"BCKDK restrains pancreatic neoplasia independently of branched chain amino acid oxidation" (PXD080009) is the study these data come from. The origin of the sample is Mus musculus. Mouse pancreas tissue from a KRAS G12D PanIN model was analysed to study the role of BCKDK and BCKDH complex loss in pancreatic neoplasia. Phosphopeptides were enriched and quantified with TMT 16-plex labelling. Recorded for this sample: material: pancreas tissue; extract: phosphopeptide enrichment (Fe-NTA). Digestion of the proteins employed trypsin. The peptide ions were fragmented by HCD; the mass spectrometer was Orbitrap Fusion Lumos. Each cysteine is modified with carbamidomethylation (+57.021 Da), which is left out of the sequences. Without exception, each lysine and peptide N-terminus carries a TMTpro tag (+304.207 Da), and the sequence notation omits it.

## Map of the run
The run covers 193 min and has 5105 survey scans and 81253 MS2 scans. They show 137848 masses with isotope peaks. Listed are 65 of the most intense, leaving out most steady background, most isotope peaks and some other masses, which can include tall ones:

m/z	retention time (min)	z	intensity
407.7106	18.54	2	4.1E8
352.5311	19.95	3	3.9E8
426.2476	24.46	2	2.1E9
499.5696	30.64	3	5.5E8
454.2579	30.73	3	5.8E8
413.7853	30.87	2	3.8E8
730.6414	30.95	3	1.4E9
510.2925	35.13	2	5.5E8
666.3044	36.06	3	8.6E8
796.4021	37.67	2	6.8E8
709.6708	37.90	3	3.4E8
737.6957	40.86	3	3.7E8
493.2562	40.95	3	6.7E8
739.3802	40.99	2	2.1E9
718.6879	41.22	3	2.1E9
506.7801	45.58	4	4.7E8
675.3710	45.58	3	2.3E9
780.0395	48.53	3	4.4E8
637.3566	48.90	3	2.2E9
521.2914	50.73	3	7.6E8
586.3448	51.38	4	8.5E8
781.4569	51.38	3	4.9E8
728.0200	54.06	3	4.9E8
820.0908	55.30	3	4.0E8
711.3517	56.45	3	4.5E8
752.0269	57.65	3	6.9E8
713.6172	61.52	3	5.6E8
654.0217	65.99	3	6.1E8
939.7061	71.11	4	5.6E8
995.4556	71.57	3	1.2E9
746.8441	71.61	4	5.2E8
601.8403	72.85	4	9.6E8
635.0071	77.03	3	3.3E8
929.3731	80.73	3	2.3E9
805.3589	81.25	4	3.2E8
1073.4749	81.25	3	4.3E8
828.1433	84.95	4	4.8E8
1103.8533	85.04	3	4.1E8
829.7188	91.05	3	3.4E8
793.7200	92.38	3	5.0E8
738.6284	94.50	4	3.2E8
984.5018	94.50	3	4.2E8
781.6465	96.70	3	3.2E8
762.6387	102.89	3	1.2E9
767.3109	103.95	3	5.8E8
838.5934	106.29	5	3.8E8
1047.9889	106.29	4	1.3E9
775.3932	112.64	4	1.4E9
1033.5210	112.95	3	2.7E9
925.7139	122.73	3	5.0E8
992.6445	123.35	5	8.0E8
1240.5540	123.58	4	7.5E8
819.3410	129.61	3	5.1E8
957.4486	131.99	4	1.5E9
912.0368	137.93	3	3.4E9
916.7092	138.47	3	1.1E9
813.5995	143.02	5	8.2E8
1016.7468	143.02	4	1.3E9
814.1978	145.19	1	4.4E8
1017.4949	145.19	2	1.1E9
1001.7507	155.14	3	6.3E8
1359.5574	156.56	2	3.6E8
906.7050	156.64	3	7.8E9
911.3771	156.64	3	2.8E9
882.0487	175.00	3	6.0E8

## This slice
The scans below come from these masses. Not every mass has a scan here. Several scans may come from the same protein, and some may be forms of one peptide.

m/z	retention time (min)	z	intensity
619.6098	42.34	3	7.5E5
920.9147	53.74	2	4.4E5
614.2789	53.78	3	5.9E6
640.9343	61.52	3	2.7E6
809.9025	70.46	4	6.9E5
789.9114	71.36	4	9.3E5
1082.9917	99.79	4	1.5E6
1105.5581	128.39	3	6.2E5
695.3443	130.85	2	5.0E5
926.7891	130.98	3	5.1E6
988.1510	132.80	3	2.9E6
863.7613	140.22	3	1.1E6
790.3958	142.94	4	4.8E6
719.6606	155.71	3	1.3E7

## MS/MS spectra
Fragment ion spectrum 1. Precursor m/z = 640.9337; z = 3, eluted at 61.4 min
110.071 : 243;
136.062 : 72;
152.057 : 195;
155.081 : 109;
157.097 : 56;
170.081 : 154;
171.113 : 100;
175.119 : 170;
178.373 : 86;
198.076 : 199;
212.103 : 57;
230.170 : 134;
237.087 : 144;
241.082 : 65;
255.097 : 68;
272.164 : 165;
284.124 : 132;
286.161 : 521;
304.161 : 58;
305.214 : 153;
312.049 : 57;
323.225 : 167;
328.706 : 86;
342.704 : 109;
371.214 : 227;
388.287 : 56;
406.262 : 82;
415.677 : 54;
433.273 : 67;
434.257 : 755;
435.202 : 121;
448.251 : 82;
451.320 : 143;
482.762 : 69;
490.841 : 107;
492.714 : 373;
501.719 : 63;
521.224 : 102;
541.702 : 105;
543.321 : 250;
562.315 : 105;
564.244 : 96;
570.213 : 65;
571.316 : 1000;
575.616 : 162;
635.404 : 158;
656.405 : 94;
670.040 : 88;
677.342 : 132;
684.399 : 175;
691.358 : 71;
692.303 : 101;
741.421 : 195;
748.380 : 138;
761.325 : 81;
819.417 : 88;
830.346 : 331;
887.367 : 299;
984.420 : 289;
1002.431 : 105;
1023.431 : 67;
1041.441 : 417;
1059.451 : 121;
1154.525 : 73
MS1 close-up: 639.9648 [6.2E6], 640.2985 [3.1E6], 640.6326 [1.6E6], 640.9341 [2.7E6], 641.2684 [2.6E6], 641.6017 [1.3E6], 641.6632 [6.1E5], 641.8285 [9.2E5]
Likeliest peptide: EHLGPGS[+79.9663]S[+79.9663]QEMER [firm, 99%]
Assignments: immonium H = 110.071 | int GP = 155.081 | int LG = 171.113 | y1 = 175.119 | int GPG = 212.103 | b2++ = 286.161 | y2 = 304.161 | whole tag = 305.214 | b3++ = 342.704 | b4++ = 371.214 | a1 = 406.262 | b1 = 434.257 | y3 = 435.202 | b6++ = 448.251 | b7-H3PO4++ = 482.762 | y9-H3PO4++ = 541.702 | a2 = 543.321 | y4 = 564.244 | y10-H3PO4++ = 570.213 | b2 = 571.316 | a3 = 656.405 | b3 = 684.399 | y5 = 692.303 | b4 = 741.421 | y6-H3PO4 = 761.325

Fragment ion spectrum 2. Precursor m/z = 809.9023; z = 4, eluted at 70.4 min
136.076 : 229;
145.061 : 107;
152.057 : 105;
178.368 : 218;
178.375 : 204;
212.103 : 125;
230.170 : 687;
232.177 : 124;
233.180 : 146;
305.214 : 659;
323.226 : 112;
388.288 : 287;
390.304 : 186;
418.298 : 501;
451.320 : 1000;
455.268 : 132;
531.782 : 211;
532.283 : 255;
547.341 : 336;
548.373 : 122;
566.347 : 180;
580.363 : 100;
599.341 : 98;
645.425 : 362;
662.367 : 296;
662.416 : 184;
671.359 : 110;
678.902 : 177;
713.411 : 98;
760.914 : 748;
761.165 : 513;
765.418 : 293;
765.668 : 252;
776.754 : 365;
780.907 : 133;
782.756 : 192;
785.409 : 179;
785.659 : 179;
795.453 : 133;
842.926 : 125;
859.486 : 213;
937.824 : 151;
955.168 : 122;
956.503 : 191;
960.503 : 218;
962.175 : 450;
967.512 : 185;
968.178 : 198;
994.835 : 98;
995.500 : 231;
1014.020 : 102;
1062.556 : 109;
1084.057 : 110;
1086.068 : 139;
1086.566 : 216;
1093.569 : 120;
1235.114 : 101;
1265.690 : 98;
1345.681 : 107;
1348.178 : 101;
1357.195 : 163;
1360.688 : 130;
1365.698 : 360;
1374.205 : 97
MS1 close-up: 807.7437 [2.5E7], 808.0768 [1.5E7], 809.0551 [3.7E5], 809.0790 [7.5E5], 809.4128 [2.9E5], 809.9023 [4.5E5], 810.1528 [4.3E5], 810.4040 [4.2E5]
Likeliest peptide: IETQT[+79.9663]QEEVRDS[+79.9663]KENTEK [tentative, 50%]; or IET[+79.9663]QTQEEVRDS[+79.9663]KENTEK [tentative, 40%]
Assignments (best match): whole tag = 305.214 | a1 = 390.304 | b1 = 418.298 | y1 = 451.320 | b2 = 547.341 | y2 = 580.363 | y6++ = 678.902 | y7-H3PO4++ = 713.411 | prec-H3PO4++++ = 785.409 | prec-H3PO4++++ isotope = 785.659 | y4 = 795.453 | b5-H3PO4 = 859.486

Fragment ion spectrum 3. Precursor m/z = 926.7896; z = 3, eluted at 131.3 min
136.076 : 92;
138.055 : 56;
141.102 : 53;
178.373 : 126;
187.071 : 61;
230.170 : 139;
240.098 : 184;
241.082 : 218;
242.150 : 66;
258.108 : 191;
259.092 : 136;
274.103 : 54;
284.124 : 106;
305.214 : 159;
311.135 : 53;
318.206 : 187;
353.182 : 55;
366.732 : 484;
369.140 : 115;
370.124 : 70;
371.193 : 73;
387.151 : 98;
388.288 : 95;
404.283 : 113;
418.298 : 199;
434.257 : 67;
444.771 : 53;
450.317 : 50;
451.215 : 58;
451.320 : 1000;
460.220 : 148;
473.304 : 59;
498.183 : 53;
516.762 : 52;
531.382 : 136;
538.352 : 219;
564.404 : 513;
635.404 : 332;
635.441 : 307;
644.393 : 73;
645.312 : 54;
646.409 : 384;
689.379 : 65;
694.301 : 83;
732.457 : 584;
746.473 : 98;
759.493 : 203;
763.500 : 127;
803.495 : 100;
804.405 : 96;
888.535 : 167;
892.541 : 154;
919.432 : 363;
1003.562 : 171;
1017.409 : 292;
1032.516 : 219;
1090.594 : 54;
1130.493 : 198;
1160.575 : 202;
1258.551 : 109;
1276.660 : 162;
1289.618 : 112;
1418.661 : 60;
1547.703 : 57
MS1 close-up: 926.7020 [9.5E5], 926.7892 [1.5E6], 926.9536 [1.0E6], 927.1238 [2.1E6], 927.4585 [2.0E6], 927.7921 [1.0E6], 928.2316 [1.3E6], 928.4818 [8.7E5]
Likeliest peptide: VS[+79.9663]SEDDLQEEEQLEQAIK [fair, 70%]; or VSS[+79.9663]EDDLQEEEQLEQAIK [speculative, 30%]
Assignments (best match): whole tag = 305.214 | int LQE-H2O = 353.182 | int QEE-H2O = 369.140 | int LQE = 371.193 | int QEE = 387.151 | b1 = 404.283 | y1 = 451.320 | b2-H3PO4 = 473.304 | y2 = 564.404 | y3 = 635.441 | b4-H3PO4 = 689.379 | y4-NH3 = 746.473 | y4 = 763.500 | b5-H3PO4 = 804.405 | y5 = 892.541 | b6-H3PO4 = 919.432 | b6 = 1017.409 | b7-H3PO4 = 1032.516 | b7 = 1130.493 | b8-H3PO4 = 1160.575 | b8 = 1258.551 | b9-H3PO4 = 1289.618 | b10-H3PO4 = 1418.661 | b11-H3PO4 = 1547.703

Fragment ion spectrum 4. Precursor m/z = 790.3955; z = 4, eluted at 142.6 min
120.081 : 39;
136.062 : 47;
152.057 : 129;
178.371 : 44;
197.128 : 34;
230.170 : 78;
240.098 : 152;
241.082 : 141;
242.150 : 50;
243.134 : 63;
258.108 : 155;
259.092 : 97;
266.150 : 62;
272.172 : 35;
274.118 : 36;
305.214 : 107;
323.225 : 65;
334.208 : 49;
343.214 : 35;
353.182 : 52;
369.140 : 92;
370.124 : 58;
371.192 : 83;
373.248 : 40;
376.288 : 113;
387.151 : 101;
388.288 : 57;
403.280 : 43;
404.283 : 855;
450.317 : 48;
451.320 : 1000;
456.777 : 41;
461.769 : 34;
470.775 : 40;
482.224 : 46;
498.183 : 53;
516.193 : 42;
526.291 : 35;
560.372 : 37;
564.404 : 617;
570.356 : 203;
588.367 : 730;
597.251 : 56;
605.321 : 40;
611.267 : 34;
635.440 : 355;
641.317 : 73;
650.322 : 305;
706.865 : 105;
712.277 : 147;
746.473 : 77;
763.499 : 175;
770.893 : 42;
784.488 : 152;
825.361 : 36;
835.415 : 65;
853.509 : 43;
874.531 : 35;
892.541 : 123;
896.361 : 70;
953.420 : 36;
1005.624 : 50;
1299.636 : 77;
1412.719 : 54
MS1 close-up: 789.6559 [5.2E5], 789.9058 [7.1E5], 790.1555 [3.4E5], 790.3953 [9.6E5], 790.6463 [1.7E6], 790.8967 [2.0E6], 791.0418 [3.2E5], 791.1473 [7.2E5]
Likeliest peptide: VPSPVS[+79.9663]SEDDLQEEEQLEQAIK [tentative, 60%]; or VPSPVSS[+79.9663]EDDLQEEEQLEQAIK [speculative, 35%]
Assignments (best match): int PV = 197.128 | int QE-H2O = 240.098 | int EE-H2O = 241.082 | int LQ = 242.150 | int LE = 243.134 | int QE = 258.108 | int EE = 259.092 | whole tag = 305.214 | int LQE-H2O = 353.182 | int QEE-H2O = 369.140 | int LQE = 371.192 | a1 = 376.288 | int QEE = 387.151 | b1 = 404.283 | y1 = 451.320 | int QEEE = 516.193 | a3 = 560.372 | y2 = 564.404 | b3-H2O = 570.356 | b3 = 588.367 | y3 = 635.440 | y4-NH3 = 746.473 | y4 = 763.499 | b5 = 784.488 | b6-H3PO4 = 853.509 | y5-H2O = 874.531 | y5 = 892.541 | y6 = 1005.624 | b10-H3PO4 = 1299.636 | b11-H3PO4 = 1412.719

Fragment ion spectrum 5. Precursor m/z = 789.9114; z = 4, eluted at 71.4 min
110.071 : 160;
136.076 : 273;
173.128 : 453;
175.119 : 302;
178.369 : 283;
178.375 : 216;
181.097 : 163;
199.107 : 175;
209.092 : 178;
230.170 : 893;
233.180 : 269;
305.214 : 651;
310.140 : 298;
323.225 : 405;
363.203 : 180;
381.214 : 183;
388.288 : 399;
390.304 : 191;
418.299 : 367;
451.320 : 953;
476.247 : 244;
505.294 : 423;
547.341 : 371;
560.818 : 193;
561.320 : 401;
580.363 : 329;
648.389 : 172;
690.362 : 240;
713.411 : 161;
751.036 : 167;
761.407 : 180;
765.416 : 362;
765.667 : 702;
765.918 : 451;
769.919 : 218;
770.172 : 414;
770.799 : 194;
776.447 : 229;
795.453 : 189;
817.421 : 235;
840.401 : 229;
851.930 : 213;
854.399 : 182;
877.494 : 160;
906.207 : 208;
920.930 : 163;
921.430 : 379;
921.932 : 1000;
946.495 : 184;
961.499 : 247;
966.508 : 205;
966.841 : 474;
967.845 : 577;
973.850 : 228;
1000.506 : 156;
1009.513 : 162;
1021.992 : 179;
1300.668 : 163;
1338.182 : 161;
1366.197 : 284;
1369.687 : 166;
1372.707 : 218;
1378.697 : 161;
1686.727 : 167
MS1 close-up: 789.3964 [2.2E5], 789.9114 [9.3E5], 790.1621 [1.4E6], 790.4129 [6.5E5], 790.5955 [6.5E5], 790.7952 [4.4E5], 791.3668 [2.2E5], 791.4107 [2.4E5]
Likeliest peptide: IETQTQEEVRDS[+79.9663]KENTEK [good, 95%]
Assignments: whole tag = 305.214 | a1 = 390.304 | b1 = 418.299 | y1 = 451.320 | b2 = 547.341 | y2 = 580.363 | b3 = 648.389 | y7-H3PO4++ = 713.411 | prec-H3PO4++++ = 765.416 | prec-H3PO4++++ isotope = 765.667 | prec-H3PO4++++ 2nd isotope = 765.918 | b4 = 776.447 | y4 = 795.453 | b11++ = 817.421 | b12-H3PO4++ = 851.930 | b5 = 877.494

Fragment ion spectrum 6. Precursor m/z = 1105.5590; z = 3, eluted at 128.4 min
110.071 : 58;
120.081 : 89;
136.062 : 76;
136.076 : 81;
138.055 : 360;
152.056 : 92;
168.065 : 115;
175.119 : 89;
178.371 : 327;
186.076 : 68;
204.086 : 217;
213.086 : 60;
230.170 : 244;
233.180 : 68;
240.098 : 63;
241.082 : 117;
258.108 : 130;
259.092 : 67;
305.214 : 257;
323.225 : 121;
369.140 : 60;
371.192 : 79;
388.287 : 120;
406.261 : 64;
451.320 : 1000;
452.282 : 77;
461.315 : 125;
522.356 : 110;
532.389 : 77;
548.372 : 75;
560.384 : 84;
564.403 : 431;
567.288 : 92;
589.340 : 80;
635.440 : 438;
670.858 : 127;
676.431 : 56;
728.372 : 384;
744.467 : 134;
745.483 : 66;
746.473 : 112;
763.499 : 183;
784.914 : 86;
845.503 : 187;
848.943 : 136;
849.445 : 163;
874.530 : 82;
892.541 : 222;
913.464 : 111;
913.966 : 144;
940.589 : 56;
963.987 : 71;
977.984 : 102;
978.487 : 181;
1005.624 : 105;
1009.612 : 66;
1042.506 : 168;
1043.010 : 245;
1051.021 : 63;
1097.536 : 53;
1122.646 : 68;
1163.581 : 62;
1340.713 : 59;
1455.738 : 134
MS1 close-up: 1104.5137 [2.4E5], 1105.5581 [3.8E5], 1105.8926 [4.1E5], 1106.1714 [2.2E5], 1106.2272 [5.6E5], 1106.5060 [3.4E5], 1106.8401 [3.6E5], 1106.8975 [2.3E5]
Likeliest peptide: RVPSPVS[+79.9663]SEDDLQEEEQLEQAIK [tentative, 55%]; or RVPSPVSS[+79.9663]EDDLQEEEQLEQAIK [tentative, 45%]
Assignments (best match): int QE-H2O = 240.098 | int EE-H2O = 241.082 | int QE = 258.108 | int EE = 259.092 | whole tag = 305.214 | int LQE = 371.192 | y1 = 451.320 | b1 = 461.315 | a2 = 532.389 | b2 = 560.384 | y2 = 564.403 | y3 = 635.440 | b10-H3PO4++ = 670.858 | b11-H3PO4++ = 728.372 | b4 = 744.467 | y4-H2O = 745.483 | y4-NH3 = 746.473 | y4 = 763.499 | b12-H3PO4++ = 784.914 | b13-H3PO4++ = 848.943 | b13-H3PO4++ isotope = 849.445 | y5-H2O = 874.530 | y5 = 892.541 | b14-H3PO4++ = 913.464 | b14-H3PO4++ isotope = 913.966 | b6 = 940.589 | b15-H3PO4++ = 977.984 | b15-H3PO4++ isotope = 978.487 | y6 = 1005.624 | b7-H3PO4 = 1009.612 | b16-H3PO4++ = 1042.506 | b16-H3PO4++ isotope = 1043.010 | b10-H3PO4 = 1340.713 | b11-H3PO4 = 1455.738

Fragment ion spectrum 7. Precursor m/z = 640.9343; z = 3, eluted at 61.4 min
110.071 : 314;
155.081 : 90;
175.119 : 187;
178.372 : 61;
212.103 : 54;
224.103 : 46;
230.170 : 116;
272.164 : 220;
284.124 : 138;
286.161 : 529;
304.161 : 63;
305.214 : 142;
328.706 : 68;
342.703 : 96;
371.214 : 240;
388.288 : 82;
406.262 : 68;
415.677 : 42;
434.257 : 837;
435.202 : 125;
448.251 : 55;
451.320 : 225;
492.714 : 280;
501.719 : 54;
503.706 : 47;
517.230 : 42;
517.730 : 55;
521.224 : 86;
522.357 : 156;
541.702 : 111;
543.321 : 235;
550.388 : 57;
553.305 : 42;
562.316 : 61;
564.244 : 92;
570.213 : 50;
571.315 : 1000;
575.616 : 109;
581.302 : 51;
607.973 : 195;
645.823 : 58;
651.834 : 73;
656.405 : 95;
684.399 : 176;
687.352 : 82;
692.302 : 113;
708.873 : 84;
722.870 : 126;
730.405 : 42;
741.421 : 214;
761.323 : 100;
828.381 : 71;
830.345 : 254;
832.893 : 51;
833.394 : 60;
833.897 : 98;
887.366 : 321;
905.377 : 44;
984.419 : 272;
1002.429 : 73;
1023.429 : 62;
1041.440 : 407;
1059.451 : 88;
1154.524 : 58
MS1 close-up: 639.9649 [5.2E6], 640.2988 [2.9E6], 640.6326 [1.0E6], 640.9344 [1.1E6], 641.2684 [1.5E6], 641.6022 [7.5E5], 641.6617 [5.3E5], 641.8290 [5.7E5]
Same precursor as scan 1 and at about the same time. Shared peaks include scan 1's b4, b4++, b6++, y1, y2, y3, y4 and y5.
Likeliest peptide: EHLGPGS[+79.9663]S[+79.9663]QEMER [firm, 99%]
Assignments: immonium H = 110.071 | int GP = 155.081 | y1 = 175.119 | int GPG = 212.103 | b2++ = 286.161 | y2 = 304.161 | whole tag = 305.214 | b3++ = 342.703 | b4++ = 371.214 | a1 = 406.262 | b1 = 434.257 | y3 = 435.202 | b6++ = 448.251 | y9-H3PO4++ = 541.702 | a2 = 543.321 | b2-H2O = 553.305 | y4 = 564.244 | y10-H3PO4++ = 570.213 | b2 = 571.315 | a3 = 656.405 | b3 = 684.399 | y5 = 692.302 | b4 = 741.421 | y6-H3PO4 = 761.323

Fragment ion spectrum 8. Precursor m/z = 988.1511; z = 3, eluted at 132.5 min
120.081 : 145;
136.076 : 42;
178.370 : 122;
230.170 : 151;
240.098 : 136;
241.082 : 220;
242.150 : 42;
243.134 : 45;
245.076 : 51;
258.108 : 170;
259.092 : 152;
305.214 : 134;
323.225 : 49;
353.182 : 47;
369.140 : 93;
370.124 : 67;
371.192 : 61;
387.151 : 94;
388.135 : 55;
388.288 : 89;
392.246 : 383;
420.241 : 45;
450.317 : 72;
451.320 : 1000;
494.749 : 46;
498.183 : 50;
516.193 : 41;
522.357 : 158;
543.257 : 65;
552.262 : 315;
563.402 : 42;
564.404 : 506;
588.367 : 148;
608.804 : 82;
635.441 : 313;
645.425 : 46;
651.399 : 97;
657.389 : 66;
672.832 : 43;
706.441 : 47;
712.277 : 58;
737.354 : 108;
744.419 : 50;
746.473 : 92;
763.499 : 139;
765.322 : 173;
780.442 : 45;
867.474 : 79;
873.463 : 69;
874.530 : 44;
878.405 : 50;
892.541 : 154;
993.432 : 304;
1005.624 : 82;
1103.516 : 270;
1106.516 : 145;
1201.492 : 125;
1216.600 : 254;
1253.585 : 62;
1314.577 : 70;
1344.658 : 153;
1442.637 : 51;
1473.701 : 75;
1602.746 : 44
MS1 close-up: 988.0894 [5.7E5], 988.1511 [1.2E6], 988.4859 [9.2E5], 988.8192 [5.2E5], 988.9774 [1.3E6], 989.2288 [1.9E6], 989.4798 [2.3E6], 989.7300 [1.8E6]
Likeliest peptide: SPVS[+79.9663]SEDDLQEEEQLEQAIK [tentative, 60%]; or SPVSS[+79.9663]EDDLQEEEQLEQAIK [speculative, 35%]
Assignments (best match): int QE-H2O = 240.098 | int EE-H2O = 241.082 | int LQ = 242.150 | int LE = 243.134 | int ED = 245.076 | int QE = 258.108 | int EE = 259.092 | whole tag = 305.214 | int LQE-H2O = 353.182 | int QEE-H2O = 369.140 | int EEE-H2O = 370.124 | int LQE = 371.192 | int QEE = 387.151 | int EEE = 388.135 | b1 = 392.246 | y1 = 451.320 | int QEEE = 516.193 | y2 = 564.404 | b3 = 588.367 | y3 = 635.441 | b4-H3PO4 = 657.389 | b4-H2O = 737.354 | b5-H3PO4 = 744.419 | y4-NH3 = 746.473 | y4 = 763.499 | b6-H3PO4 = 873.463 | y5-H2O = 874.530 | y5 = 892.541 | y6 = 1005.624 | b8-H3PO4 = 1103.516 | b8 = 1201.492 | b9-H3PO4 = 1216.600 | b9 = 1314.577 | b10-H3PO4 = 1344.658 | b10 = 1442.637 | b11-H3PO4 = 1473.701 | b12-H3PO4 = 1602.746

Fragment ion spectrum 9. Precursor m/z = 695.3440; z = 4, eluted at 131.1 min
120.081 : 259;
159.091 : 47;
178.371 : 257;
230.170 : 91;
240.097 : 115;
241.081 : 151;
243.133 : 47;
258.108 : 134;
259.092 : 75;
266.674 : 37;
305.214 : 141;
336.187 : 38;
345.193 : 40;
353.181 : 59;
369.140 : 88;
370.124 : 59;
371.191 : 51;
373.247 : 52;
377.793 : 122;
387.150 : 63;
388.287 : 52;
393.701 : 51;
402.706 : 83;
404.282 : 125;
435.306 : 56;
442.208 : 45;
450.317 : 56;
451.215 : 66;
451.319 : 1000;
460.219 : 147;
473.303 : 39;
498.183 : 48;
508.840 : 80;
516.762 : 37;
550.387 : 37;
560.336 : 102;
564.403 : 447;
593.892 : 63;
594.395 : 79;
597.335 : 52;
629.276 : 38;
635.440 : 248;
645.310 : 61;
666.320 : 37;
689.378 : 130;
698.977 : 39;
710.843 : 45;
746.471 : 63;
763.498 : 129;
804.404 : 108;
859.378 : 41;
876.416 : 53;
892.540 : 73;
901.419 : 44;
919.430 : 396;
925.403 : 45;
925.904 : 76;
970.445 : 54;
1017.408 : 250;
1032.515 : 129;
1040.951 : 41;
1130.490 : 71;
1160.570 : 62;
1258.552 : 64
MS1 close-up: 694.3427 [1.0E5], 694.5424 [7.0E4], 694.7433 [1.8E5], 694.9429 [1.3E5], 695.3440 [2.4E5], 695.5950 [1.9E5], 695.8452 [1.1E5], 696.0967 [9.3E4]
Likeliest peptide: VS[+79.9663]SEDDLQEEEQLEQAIK [tentative, 55%]; or VSS[+79.9663]EDDLQEEEQLEQAIK [tentative, 40%]
Assignments (best match): int QE-H2O = 240.097 | int EE-H2O = 241.081 | int LE = 243.133 | int QE = 258.108 | int EE = 259.092 | whole tag = 305.214 | int LQE-H2O = 353.181 | int QEE-H2O = 369.140 | int LQE = 371.191 | int QEE = 387.150 | b1 = 404.282 | y1 = 451.319 | b2-H3PO4 = 473.303 | b3-H3PO4 = 560.336 | y2 = 564.403 | y3 = 635.440 | b4-H3PO4 = 689.378 | y4-NH3 = 746.471 | y4 = 763.498 | b5-H3PO4 = 804.404 | y5 = 892.540 | b6-H3PO4 = 919.430 | b6 = 1017.408 | b7-H3PO4 = 1032.515 | b7 = 1130.490 | b8-H3PO4 = 1160.570 | b8 = 1258.552

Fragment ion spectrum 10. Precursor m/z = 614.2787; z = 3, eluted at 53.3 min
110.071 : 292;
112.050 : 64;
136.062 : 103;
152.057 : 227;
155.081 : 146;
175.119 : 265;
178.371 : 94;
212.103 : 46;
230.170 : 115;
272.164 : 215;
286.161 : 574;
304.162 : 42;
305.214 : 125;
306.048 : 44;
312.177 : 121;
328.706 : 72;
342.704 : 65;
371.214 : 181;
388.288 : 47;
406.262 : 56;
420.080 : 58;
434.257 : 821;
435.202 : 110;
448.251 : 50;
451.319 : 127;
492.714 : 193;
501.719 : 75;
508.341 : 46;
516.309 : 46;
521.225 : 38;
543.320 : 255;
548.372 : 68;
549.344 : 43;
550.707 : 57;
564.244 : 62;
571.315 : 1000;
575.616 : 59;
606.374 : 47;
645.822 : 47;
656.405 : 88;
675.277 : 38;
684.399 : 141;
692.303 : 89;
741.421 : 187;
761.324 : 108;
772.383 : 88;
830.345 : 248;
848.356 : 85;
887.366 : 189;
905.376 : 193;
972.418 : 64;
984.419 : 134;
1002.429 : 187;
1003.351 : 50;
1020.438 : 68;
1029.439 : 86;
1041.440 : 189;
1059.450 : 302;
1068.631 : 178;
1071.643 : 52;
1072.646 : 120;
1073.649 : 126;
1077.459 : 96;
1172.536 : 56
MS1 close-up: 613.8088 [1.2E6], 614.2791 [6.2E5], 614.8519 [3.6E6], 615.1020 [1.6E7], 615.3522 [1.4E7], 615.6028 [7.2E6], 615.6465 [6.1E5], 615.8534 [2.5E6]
Against scan 1, the neutral mass is about 79.97 Da lighter. Recurring here: scan 1's b4, b4++, b6++, y1, y2, y3, y4 and y5.
Likeliest peptide: EHLGPGSS[+79.9663]QEMER [good, 90%]; or EHLGPGS[+79.9663]SQEMER [speculative, 5%]
Assignments (best match): immonium H = 110.071 | int GP = 155.081 | y1 = 175.119 | int GPG = 212.103 | b2++ = 286.161 | y2 = 304.162 | whole tag = 305.214 | b3++ = 342.704 | b4++ = 371.214 | a1 = 406.262 | b1 = 434.257 | y3 = 435.202 | b6++ = 448.251 | y9-H3PO4++ = 501.719 | a2 = 543.320 | y9++ = 550.707 | y4 = 564.244 | b2 = 571.315 | a3 = 656.405 | y5-NH3 = 675.277 | b3 = 684.399 | y5 = 692.303 | b4 = 741.421 | y6-H3PO4 = 761.324 | y7-H3PO4 = 848.356 | y8-H3PO4 = 905.376 | y9-H3PO4 = 1002.429 | y8 = 1003.351 | y10-H3PO4 = 1059.450 | y11-H3PO4 = 1172.536

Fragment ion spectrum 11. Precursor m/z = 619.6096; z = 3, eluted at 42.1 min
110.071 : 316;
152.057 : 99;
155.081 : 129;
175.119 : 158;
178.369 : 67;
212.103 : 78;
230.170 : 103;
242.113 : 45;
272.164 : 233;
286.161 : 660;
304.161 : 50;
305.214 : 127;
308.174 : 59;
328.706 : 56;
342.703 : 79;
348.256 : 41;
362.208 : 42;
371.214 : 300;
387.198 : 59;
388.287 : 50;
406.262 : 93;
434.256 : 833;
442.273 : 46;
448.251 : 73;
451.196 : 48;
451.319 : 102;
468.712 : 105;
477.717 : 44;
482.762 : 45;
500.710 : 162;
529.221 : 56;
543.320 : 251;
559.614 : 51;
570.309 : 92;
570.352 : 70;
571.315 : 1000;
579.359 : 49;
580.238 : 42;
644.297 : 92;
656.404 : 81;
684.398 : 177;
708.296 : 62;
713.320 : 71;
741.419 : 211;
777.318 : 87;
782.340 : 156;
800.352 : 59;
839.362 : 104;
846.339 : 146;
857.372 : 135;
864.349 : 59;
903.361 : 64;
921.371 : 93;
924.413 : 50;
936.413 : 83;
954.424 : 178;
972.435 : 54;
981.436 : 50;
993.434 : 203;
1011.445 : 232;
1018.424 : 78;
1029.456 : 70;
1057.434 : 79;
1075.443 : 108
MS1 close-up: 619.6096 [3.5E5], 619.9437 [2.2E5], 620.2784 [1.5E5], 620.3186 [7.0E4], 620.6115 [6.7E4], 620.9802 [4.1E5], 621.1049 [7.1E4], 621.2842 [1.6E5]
Against scan 10, this peptide measures about 15.99 Da heavier. Recurring here: that scan's b2++, b3, b3++, b4, b4++, b6++, y1 and y2. Moved by the same mass: that scan's y3 to 451.196, y4 to 580.238, y5 to 708.296.
Likeliest peptide: EHLGPGS[+79.9663]SQEM[+15.9949]ER [tentative, 50%]; or EHLGPGSS[+79.9663]QEM[+15.9949]ER [tentative, 45%]
Assignments (best match): immonium H = 110.071 | int GP = 155.081 | y1 = 175.119 | int GPG = 212.103 | b2++ = 286.161 | y2 = 304.161 | whole tag = 305.214 | int HLG = 308.174 | b3++ = 342.703 | b4-H2O++ = 362.208 | b4++ = 371.214 | y3-CH4SO = 387.198 | a1 = 406.262 | b1 = 434.256 | b6++ = 448.251 | y3 = 451.196 | b7-H3PO4++ = 482.762 | a2 = 543.320 | b2 = 571.315 | y4 = 580.238 | y5-CH4SO = 644.297 | a3 = 656.404 | b3 = 684.398 | y5 = 708.296 | b4 = 741.419 | y6-H2O = 777.318 | y7-H3PO4 = 864.349 | y8-H3PO4 = 921.371 | y9-H3PO4 = 1018.424 | y10-H3PO4 = 1075.443

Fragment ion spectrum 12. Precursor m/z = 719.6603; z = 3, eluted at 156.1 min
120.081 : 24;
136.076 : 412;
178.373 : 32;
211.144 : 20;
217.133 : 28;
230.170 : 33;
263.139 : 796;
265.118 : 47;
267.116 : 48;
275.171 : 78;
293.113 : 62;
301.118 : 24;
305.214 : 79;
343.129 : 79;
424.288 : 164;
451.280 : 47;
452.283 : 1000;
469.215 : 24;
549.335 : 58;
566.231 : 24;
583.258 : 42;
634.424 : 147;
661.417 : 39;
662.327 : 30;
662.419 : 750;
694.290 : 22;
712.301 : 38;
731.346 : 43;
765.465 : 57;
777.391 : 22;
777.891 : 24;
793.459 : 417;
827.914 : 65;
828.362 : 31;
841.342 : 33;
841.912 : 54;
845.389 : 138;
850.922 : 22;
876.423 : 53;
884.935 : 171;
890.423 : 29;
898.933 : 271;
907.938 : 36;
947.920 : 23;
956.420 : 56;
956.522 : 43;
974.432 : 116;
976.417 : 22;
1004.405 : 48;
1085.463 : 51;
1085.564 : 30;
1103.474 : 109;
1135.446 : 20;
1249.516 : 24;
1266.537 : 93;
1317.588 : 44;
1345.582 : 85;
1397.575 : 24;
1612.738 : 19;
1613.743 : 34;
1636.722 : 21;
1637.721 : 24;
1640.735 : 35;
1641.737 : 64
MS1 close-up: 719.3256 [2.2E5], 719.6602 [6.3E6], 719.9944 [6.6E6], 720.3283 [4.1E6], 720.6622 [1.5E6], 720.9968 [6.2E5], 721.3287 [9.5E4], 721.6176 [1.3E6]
Likeliest peptide: FPLMYEENS[+79.9663]RENPF [firm, 99%]
Assignments: immonium F = 120.081 | immonium Y = 136.076 | int PL = 211.144 | y2 = 263.139 | int YE-CO = 265.118 | int YE = 293.113 | whole tag = 305.214 | a1 = 424.288 | b1 = 452.283 | b2 = 549.335 | a3 = 634.424 | y5 = 662.327 | b3 = 662.419 | y6-H3PO4 = 731.346 | a4 = 765.465 | b10-H3PO4++ = 777.391 | b10-H3PO4++ isotope = 777.891 | b4 = 793.459 | b11-H3PO4++ = 841.912 | y7-H3PO4 = 845.389 | b12-H3PO4++ = 898.933 | b12++ = 947.920 | b5 = 956.522 | y8-H3PO4 = 974.432 | b6 = 1085.564 | y9-H3PO4 = 1103.474 | y10-H3PO4 = 1266.537 | y11-H3PO4 = 1397.575

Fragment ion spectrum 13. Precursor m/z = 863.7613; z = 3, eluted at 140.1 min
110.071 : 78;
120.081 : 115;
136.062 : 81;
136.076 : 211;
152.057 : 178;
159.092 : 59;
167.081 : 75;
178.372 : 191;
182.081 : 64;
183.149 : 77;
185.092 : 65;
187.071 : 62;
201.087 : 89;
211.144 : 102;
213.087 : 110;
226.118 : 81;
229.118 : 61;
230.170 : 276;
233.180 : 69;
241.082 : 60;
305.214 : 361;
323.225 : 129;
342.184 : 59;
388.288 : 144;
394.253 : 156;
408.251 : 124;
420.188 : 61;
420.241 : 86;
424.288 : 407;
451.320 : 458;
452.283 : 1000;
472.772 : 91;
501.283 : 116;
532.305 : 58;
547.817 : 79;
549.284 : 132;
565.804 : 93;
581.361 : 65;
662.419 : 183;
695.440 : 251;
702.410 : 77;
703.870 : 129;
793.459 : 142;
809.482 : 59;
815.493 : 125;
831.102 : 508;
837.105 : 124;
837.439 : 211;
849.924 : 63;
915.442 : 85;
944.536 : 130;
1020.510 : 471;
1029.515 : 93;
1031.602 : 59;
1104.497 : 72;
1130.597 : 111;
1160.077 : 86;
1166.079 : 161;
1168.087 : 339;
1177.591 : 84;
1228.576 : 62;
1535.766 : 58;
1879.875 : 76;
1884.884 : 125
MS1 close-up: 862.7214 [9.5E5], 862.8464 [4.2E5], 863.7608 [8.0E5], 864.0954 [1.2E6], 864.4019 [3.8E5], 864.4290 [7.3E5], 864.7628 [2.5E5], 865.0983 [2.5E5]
Relative to scan 12, this peptide measures about 432.30 Da heavier. The peaks in common include that scan's b1, b3 and b4. Shifted by that mass: that scan's y2 to 695.440 (y3 here).
Likeliest peptide: FPLMYEENS[+79.9663]RENPFK [firm, 99%]
Assignments: immonium F = 120.081 | immonium Y = 136.076 | int PL-CO = 183.149 | int PL = 211.144 | whole tag = 305.214 | int PLM = 342.184 | a1 = 424.288 | y1 = 451.320 | b1 = 452.283 | y6++ = 547.817 | y2-NH3 = 581.361 | b3 = 662.419 | y3 = 695.440 | y9-H3PO4++ = 703.870 | b4 = 793.459 | y4 = 809.482 | prec-H3PO4+++ = 831.102 | y11-H3PO4++ = 849.924 | y12-H3PO4++ = 915.442 | y14-H3PO4++ = 1020.510 | y10-H3PO4 = 1535.766

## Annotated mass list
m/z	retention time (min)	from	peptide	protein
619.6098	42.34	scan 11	EHLGPGS[+79.9663]SQEM[+15.9949]ER (site uncertain)	Scg2
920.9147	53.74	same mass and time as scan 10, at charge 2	EHLGPGSS[+79.9663]QEMER (site uncertain)	Scg2
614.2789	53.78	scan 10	EHLGPGSS[+79.9663]QEMER (site uncertain)	Scg2
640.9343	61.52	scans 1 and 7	EHLGPGS[+79.9663]S[+79.9663]QEMER	Scg2
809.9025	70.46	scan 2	IETQT[+79.9663]QEEVRDS[+79.9663]KENTEK (site uncertain)	Scg2
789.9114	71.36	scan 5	IETQTQEEVRDS[+79.9663]KENTEK	Scg2
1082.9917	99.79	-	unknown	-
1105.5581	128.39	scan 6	RVPSPVS[+79.9663]SEDDLQEEEQLEQAIK (site uncertain)	Scg2
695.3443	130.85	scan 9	VS[+79.9663]SEDDLQEEEQLEQAIK (site uncertain)	Scg2
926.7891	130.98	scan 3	VS[+79.9663]SEDDLQEEEQLEQAIK (site uncertain)	Scg2
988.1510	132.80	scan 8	SPVS[+79.9663]SEDDLQEEEQLEQAIK (site uncertain)	Scg2
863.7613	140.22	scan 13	FPLMYEENS[+79.9663]RENPFK	Scg2
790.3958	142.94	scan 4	VPSPVS[+79.9663]SEDDLQEEEQLEQAIK (site uncertain)	Scg2
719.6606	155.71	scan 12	FPLMYEENS[+79.9663]RENPF	Scg2

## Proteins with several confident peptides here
- Scans 1, 2, 3, 4, 5, 6, 7, 8, 9, 10, 11, 12 and 13: 8 peptides of Secretogranin-2 (Scg2, Q03517). These scans cover residues 168-182, 259-276 and 526-561 of its 617 residues.